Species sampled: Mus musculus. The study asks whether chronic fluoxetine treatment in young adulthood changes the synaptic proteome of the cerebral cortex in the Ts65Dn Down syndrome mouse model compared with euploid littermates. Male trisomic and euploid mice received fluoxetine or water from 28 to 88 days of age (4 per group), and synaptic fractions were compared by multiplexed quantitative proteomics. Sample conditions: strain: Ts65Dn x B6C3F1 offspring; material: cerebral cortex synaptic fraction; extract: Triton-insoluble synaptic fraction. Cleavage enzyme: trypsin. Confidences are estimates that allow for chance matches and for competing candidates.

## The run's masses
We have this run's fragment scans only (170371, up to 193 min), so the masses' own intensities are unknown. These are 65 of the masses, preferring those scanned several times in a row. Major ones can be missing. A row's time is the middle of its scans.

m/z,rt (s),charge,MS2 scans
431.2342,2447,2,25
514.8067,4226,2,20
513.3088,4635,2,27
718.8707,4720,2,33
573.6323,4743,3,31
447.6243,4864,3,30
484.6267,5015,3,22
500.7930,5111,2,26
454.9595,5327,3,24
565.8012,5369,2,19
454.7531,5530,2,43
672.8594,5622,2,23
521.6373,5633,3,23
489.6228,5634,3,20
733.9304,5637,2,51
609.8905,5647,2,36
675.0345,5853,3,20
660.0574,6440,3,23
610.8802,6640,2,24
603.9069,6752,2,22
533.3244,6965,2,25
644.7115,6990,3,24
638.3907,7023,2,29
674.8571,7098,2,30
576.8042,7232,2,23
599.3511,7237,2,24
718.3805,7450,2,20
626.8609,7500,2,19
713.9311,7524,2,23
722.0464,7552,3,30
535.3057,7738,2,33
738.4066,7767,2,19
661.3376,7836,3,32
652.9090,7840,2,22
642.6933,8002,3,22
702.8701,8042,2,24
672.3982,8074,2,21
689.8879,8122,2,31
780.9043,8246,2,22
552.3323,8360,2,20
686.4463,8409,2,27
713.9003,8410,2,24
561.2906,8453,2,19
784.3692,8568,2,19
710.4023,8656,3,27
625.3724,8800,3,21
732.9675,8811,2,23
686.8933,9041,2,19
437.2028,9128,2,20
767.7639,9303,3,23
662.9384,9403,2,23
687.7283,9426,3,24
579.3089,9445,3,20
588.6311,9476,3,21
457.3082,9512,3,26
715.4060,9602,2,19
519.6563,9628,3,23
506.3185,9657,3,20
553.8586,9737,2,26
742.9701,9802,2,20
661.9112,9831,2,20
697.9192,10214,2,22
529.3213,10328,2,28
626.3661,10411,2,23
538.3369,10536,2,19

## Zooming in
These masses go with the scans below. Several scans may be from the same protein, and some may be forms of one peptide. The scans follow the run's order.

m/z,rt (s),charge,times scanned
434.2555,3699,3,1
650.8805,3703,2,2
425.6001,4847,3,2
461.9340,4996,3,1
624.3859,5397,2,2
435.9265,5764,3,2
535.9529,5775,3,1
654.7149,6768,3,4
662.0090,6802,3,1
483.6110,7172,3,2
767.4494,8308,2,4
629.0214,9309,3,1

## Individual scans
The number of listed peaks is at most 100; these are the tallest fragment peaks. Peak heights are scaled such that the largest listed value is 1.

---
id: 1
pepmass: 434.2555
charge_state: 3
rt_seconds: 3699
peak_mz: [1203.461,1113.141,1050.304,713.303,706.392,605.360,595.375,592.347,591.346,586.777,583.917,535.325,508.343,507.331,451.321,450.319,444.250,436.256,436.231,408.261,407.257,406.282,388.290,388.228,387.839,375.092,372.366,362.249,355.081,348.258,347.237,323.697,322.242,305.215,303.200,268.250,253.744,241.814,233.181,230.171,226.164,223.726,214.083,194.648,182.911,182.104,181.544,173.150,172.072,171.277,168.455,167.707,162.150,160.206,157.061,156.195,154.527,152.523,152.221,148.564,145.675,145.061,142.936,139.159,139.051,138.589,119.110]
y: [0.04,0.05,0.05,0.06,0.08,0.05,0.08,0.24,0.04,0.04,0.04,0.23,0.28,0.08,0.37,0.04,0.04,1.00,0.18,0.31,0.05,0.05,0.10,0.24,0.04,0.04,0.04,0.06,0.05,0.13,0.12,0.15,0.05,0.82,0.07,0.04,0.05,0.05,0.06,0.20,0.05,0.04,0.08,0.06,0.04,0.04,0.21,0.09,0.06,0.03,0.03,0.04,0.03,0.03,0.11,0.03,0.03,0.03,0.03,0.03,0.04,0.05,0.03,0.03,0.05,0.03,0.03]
Fragment annotation:
mz,ion
226.164,y1++
305.215,tag ion
408.261,a1
436.256,b1
451.321,y1
507.331,a2
508.343,y2
535.325,b2
592.347,b3
595.375,y3
706.392,b4
Top candidate: (+304.21)-MVGNSGK(+304.21) - 98%

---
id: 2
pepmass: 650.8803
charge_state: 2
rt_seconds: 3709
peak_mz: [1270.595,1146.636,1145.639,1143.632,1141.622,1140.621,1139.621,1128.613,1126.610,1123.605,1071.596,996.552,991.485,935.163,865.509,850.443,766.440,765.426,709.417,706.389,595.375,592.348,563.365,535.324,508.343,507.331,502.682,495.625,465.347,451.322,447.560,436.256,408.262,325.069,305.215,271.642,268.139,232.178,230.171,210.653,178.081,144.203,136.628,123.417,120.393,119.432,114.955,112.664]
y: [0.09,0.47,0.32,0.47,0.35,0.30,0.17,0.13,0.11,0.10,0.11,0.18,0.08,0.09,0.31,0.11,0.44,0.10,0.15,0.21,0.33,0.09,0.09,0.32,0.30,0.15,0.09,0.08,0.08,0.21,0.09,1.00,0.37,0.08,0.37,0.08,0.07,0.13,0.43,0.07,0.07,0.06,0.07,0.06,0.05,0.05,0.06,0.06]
The same neutral mass as scan 1, at another charge and at about the same time. Recurring here: scan 1's b1, b2, b3, b4, y1, y2 and y3.
Fragment annotation:
mz,ion
305.215,tag ion
408.262,a1
436.256,b1
451.322,y1
507.331,a2
508.343,y2
535.324,b2
592.348,b3
595.375,y3
706.389,b4
709.417,y4
766.440,y5
850.443,b6
865.509,y6
Top candidate: (+304.21)-MVGNSGK(+304.21) - 99%

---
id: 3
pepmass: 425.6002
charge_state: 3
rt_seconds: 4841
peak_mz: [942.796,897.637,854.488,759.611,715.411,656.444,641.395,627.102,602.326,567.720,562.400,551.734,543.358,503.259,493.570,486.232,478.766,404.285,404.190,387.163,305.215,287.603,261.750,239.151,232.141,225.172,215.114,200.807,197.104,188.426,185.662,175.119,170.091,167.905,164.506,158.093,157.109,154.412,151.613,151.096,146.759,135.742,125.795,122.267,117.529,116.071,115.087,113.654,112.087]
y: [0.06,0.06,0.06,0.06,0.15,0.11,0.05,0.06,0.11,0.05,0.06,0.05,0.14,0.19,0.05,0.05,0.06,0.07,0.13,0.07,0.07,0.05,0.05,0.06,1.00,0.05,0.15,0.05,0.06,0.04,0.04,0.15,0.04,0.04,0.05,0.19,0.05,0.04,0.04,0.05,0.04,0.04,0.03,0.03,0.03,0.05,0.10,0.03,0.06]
Fragment annotation:
mz,ion
112.087,immonium R-NH3
157.109,y1-H2O
158.093,y1-NH3
175.119,y1
215.114,y2-NH3
232.141,y2
305.215,tag ion
387.163,y4-NH3
404.190,y4
404.285,b1
486.232,y5-NH3
503.259,y5
543.358,b2-NH3
602.326,y6
656.444,b3-NH3
715.411,y7
854.488,y8-NH3
Top candidate: (+304.21)-VRLVVGDGR - 99%

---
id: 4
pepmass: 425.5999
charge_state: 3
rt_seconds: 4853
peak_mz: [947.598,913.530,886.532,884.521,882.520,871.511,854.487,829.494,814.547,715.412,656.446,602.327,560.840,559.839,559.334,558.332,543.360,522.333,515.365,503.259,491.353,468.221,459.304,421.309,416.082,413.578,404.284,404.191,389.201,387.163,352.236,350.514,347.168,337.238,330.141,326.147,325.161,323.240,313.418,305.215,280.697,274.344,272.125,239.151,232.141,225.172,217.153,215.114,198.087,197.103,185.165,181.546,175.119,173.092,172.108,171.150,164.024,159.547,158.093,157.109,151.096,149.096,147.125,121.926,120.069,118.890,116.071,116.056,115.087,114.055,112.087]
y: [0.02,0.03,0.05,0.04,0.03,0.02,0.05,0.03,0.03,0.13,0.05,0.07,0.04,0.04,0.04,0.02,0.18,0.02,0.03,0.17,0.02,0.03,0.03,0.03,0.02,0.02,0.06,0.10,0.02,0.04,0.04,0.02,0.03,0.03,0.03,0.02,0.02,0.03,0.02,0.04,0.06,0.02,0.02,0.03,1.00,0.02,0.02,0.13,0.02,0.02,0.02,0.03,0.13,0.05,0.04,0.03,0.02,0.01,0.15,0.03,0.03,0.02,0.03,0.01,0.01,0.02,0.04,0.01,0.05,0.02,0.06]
Same precursor as scan 3 and at about the same time. Recurring here: that scan's b1, y1, y2, y4, y5, y6 and y7.
Fragment annotation:
mz,ion
112.087,immonium R-NH3
157.109,y1-H2O
158.093,y1-NH3
175.119,y1
215.114,y2-NH3
232.141,y2
272.125,int(VGD)
280.697,b2++
305.215,tag ion
330.141,y3-NH3
337.238,b3++
347.168,y3
387.163,y4-NH3
404.191,y4
404.284,b1
503.259,y5
522.333,b7++
543.360,b2-NH3
602.327,y6
656.446,b3-NH3
715.412,y7
854.487,y8-NH3
871.511,y8
Top candidate: (+304.21)-VRLVVGDGR - 99%

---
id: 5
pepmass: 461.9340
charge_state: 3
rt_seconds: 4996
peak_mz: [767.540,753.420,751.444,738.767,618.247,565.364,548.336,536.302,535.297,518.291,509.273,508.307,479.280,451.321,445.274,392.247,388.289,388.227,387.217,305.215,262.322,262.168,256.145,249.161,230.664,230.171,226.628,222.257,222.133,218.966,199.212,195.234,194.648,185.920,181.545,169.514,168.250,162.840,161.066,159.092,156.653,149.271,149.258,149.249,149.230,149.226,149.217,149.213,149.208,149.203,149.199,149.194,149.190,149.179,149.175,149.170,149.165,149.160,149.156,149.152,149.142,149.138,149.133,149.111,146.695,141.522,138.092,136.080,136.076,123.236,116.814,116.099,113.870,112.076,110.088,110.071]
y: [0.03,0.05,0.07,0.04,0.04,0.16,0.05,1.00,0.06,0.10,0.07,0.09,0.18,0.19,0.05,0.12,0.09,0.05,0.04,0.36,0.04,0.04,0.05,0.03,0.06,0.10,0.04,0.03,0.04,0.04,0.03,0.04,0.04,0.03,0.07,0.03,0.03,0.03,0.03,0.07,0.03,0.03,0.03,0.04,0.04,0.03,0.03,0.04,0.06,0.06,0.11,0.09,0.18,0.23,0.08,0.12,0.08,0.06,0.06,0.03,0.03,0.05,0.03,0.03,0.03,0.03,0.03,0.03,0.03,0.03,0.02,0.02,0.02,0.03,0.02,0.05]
Fragment annotation:
mz,ion
159.092,immonium W
305.215,tag ion
392.247,b1
451.321,y1
479.280,b2
508.307,a3
518.291,b3-H2O
536.302,b3
548.336,y2-NH3
565.364,y2
751.444,y3
Top candidate: (+304.21)-SSGPWNK(+304.21) - 98%

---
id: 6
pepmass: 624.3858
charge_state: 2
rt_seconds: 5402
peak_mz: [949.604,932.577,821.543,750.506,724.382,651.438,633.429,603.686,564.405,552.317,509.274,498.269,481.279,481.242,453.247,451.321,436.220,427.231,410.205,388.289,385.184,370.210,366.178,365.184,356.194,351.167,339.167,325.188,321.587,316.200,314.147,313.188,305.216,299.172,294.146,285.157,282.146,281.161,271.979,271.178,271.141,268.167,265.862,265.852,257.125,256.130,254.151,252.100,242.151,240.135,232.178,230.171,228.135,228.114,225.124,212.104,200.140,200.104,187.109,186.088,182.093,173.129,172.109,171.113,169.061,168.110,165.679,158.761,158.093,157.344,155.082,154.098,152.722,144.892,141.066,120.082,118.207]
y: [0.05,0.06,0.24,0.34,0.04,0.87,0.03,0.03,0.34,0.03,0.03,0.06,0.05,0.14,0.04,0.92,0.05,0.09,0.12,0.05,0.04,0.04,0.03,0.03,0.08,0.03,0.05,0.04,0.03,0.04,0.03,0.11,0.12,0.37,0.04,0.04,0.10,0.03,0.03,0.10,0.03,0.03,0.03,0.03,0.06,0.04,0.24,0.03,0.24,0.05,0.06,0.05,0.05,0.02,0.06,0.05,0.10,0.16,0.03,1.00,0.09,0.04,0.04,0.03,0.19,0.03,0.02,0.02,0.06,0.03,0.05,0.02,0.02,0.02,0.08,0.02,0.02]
Fragment annotation:
mz,ion
158.093,a2
169.061,b2-NH3
171.113,int(AV)
172.109,int(QA-CO)
186.088,b2
187.109,int(VS)
200.104,int(QA)
200.140,int(NI-CO)
228.135,int(NI)
242.151,int(IQ)
271.178,a3
281.161,b3-H2O
282.146,b3-NH3
299.172,b3
305.216,tag ion
313.188,int(IQA)
356.194,int(NIQ)
410.205,b4-NH3
427.231,b4
451.321,y1
481.242,b5-NH3
498.269,b5
564.405,y2
633.429,y3-H2O
651.438,y3
750.506,y4
821.543,y5
932.577,y6-NH3
949.604,y6
Top candidate: ANIQAVSLK(+304.21) - 99%

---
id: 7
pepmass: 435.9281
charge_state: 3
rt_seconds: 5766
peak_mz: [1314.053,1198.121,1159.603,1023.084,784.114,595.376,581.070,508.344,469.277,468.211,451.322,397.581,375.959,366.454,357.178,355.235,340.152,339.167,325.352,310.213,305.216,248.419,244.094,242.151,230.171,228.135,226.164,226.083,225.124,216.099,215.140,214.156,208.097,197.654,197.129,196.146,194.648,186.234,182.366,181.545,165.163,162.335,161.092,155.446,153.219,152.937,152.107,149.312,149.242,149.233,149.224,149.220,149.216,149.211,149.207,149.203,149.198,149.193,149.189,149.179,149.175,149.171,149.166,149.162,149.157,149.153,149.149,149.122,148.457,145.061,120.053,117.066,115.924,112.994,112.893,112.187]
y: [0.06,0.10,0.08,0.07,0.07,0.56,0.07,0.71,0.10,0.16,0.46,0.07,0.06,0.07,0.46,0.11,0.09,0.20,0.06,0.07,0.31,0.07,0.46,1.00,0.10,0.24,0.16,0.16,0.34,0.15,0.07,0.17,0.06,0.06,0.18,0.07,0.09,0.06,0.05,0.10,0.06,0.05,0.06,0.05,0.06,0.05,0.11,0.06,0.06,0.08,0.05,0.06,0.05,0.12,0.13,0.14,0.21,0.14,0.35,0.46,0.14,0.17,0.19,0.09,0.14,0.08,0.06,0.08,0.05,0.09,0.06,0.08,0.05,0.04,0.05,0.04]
Fragment annotation:
mz,ion
214.156,a2
225.124,b2-NH3
226.164,y1++
242.151,b2
305.216,tag ion
339.167,int(INE-H2O)
355.235,b3
357.178,int(INE)
451.322,y1
469.277,b4
508.344,y2
595.376,y3
Top candidate: LQINELSGK(+304.21) - 99%

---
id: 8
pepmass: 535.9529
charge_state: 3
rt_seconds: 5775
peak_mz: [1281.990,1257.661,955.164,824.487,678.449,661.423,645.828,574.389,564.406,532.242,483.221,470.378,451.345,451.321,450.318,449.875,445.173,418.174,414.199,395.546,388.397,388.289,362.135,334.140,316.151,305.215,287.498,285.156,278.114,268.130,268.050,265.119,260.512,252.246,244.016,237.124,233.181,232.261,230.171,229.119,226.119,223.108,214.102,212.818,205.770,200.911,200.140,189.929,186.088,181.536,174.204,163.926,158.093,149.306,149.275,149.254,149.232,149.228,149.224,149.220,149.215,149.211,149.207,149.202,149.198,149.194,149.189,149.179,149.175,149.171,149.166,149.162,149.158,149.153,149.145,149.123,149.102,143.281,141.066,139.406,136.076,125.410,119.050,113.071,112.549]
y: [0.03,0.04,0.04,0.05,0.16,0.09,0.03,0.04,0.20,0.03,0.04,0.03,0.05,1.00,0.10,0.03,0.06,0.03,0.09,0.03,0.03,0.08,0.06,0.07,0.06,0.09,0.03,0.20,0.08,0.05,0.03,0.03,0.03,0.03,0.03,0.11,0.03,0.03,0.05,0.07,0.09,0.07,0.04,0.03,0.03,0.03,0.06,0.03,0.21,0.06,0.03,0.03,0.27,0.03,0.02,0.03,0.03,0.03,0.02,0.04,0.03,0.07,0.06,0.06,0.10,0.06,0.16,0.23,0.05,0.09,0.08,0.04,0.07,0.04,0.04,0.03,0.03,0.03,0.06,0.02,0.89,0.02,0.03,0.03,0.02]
Fragment annotation:
mz,ion
136.076,immonium Y
158.093,a2
186.088,b2
229.119,int(VE)
237.124,int(YT-CO)
265.119,int(YT)
268.130,b3-NH3
278.114,int(YN)
285.156,b3
305.215,tag ion
316.151,int(VES)
414.199,b4
451.321,y1
483.221,b5-H2O
564.406,y2
661.423,y3-NH3
678.449,y3
824.487,y4-NH3
Top candidate: NAVESYTYNIK(+304.21) - 99%

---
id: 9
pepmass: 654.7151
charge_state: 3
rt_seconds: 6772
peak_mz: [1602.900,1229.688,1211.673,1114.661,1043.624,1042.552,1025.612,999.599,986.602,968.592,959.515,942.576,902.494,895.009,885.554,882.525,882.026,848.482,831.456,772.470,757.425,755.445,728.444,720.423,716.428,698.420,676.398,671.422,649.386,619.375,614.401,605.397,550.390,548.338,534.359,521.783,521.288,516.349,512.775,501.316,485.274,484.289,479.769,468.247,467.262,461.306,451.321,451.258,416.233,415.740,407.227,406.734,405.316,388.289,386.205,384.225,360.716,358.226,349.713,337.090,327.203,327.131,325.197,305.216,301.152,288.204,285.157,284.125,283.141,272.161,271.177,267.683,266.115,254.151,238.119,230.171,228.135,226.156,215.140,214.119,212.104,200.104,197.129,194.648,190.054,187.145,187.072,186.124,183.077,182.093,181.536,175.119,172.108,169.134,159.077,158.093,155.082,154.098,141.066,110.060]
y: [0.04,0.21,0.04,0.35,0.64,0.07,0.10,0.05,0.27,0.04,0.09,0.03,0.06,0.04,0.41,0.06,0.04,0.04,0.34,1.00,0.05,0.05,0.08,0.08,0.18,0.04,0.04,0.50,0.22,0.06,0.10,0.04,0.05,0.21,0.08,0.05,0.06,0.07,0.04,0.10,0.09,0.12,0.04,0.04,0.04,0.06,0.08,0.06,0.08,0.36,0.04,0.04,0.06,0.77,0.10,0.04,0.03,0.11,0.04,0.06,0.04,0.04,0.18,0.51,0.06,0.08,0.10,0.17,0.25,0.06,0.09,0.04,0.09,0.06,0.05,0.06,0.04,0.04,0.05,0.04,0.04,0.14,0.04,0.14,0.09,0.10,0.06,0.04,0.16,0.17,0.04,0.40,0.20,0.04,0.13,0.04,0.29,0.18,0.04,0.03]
Fragment annotation:
mz,ion
141.066,int(GT-H2O)
158.093,y1-NH3
159.077,int(GT)
172.108,a2
175.119,y1
182.093,b2-H2O
183.077,b2-NH3
186.124,int(NV-CO)
187.072,int(DA)
187.145,int(TI-CO)
197.129,int(TI-H2O)
200.104,b2
214.119,int(NV)
215.140,int(TI)
228.135,int(LN)
254.151,int(GTI-H2O)
271.177,y2-NH3
272.161,int(GTI)
283.141,b3-H2O
284.125,b3-NH3
285.157,int(GLN)
288.204,y2
301.152,b3
305.216,tag ion
327.203,int(LNV)
358.226,b4-H2O++
384.225,int(GLNV)
386.205,int(TGLN)
415.740,b5-H2O++
416.233,b5-NH3++
451.258,b6-H2O++
479.769,b7-H2O++
484.289,y4-NH3
501.316,y4
516.349,int(TK(+304.21)-H2O)
534.359,int(TK(+304.21))
548.338,int(K(+304.21)D)
605.397,int(ATK(+304.21))
614.401,y5
619.375,int(K(+304.21)DA)
649.386,int(TK(+304.21)D)
671.422,y6
676.398,int(K(+304.21)DAG)
716.428,b4-NH3
720.423,int(ATK(+304.21)D)
755.445,y7-NH3
772.470,y7
831.456,b5-NH3
848.482,b5
882.026,y14++
882.525,y14++ iso1
885.554,y8
902.494,b6-NH3
959.515,b7-NH3
968.592,y9-H2O
986.602,y9
1025.612,y10-H2O
1043.624,y10
1114.661,y11
1211.673,y12-H2O
1229.688,y12
Top candidate: QATK(+304.21)DAGTITGLNVLR - 99%

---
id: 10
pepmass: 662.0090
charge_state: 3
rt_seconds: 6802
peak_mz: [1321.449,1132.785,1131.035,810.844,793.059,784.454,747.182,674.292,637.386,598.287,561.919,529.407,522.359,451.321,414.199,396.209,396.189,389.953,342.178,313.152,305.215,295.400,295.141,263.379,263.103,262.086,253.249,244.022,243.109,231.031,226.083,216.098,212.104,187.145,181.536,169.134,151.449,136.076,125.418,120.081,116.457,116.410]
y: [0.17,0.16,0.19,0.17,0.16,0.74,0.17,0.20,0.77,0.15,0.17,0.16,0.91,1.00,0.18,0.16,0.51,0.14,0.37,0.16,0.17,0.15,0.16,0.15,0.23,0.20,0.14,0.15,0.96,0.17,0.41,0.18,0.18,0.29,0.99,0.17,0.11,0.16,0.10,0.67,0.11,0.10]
Fragment annotation:
mz,ion
120.081,immonium F
212.104,int(NP)
216.098,int(TN)
226.083,b2-NH3
243.109,b2
262.086,int(M(+15.99)N)
263.103,int(FD)
295.141,int(NPT-H2O)
305.215,tag ion
313.152,int(NPT)
342.178,b3
396.189,b4-NH3
414.199,int(PTNT)
451.321,y1
522.359,y2
637.386,y3
674.292,b6
784.454,y4
Top candidate: NQVAM(+15.99)NPTNTIFDAK(+304.21) - 99%

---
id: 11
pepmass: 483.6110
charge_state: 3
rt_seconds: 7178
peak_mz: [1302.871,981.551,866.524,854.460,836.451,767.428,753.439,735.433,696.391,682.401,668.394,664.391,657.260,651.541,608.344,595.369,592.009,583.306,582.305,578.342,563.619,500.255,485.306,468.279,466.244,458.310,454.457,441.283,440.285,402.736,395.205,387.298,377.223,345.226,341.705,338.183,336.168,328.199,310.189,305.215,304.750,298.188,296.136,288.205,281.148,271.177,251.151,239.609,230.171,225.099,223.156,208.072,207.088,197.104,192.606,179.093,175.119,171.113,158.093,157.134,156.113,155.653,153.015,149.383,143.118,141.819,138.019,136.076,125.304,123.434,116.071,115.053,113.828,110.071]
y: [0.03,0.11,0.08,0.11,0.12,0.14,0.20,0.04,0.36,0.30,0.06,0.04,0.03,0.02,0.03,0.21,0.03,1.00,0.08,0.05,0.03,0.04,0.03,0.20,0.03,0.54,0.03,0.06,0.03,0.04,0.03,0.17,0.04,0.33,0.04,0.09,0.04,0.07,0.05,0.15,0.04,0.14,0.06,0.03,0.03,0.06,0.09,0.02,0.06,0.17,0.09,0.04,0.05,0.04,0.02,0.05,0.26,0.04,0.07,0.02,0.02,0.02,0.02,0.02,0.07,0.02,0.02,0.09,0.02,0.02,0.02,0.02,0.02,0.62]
Fragment annotation:
mz,ion
110.071,immonium H
136.076,immonium Y
143.118,int(LG-CO)
158.093,y1-NH3
171.113,int(LG)
175.119,y1
197.104,int(SH-CO)
207.088,int(SH-H2O)
223.156,int(HL-CO)
225.099,int(SH)
251.151,int(HL)
271.177,y2-NH3
288.205,y2
296.136,int(ASH)
298.188,y5++
305.215,tag ion
328.199,y3-NH3
338.183,int(SHL)
341.705,y6++
345.226,y3
377.223,y7++
395.205,int(SHLG)
440.285,a1
441.283,y4-NH3
458.310,y4
468.279,b1
578.342,y5-NH3
583.306,b2
595.369,y5
664.391,y6-H2O
668.394,a3
682.401,y6
696.391,b3
735.433,y7-H2O
753.439,y7
767.428,b4
836.451,b5-H2O
854.460,b5
866.524,y8
981.551,y9
Top candidate: (+304.21)-YDLASHLGIR - 99%

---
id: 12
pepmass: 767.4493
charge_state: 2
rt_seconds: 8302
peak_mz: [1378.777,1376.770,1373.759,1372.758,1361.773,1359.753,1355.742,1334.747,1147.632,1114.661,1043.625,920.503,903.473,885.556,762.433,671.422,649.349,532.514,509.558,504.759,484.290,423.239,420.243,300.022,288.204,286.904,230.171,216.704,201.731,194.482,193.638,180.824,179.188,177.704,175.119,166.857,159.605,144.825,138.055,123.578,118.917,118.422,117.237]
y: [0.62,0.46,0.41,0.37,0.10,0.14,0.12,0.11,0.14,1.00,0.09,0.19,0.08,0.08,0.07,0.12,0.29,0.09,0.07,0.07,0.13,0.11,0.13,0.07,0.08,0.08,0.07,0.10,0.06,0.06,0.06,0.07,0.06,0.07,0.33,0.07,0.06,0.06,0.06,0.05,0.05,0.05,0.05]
Relative to scan 9, the neutral mass is about 428.24 Da lighter. Shared peaks include scan 9's y1, y2, y6, y8, y10 and y11. Shifted by that mass: that scan's b5 to 420.243 (b1 here).
Fragment annotation:
mz,ion
175.119,y1
288.204,y2
420.243,b1
484.290,y4-NH3
649.349,b4
671.422,y6
762.433,b5
885.556,y8
920.503,b7
1043.625,y10
1114.661,y11
1147.632,b9
Top candidate: (+304.21)-DAGTITGLNVLR - 99%

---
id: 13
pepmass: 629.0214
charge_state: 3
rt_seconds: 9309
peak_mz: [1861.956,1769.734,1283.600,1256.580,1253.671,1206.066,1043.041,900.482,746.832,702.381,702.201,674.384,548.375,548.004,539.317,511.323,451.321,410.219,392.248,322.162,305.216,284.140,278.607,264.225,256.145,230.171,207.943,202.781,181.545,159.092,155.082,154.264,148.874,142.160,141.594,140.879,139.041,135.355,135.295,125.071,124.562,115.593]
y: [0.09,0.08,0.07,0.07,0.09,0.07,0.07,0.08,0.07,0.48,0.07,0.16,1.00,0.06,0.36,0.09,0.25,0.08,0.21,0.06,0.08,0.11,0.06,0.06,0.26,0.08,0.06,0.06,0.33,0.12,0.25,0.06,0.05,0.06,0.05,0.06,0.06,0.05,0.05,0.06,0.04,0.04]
Fragment annotation:
mz,ion
155.082,int(PG)
159.092,immonium W
256.145,int(PW-CO)
284.140,int(PW)
305.216,tag ion
392.248,b1
451.321,y1
511.323,a2
539.317,b2
548.375,y2
674.384,a3
702.381,b3
900.482,b5
Top candidate: (+304.21)-SFYPTPGPWPK(+304.21) - 99%

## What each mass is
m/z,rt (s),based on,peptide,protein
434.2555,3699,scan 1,(+304.21)-MVGNSGK(+304.21),Pcmt1
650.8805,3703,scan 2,(+304.21)-MVGNSGK(+304.21),Pcmt1
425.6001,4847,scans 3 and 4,(+304.21)-VRLVVGDGR,Pcmt1
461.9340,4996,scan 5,(+304.21)-SSGPWNK(+304.21),Cdv3
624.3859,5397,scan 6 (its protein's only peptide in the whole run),ANIQAVSLK(+304.21),Chmp2a (rests on one peptide)
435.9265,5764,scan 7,LQINELSGK(+304.21),Mtcl3
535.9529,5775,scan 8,NAVESYTYNIK(+304.21),Hspa2
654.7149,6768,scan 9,QATK(+304.21)DAGTITGLNVLR,Hspa2
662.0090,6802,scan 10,NQVAM(+15.99)NPTNTIFDAK(+304.21),Hspa2
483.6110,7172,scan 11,(+304.21)-YDLASHLGIR,Mtcl3
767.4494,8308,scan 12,(+304.21)-DAGTITGLNVLR,Hspa2
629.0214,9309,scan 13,(+304.21)-SFYPTPGPWPK(+304.21),Mtcl3

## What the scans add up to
- Scans 1, 2, 3 and 4: 2 peptides of Protein-L-isoaspartate(D-aspartate) O-methyltransferase (Pcmt1, P23506). These scans cover residues 99-105 and 136-144 of its 227 residues.
- Scans 7, 11 and 13: 3 peptides of Microtubule cross-linking factor 3 (Mtcl3, Q6NZL0). These scans cover residues 708-716, 734-743 and 795-805 of its 945 residues.
- Scans 8, 9, 10 and 12: 4 peptides of Heat shock-related 70 kDa protein 2 (Hspa2, P17156). These scans cover residues 58-72, 157-172 and 543-553 of its 633 residues.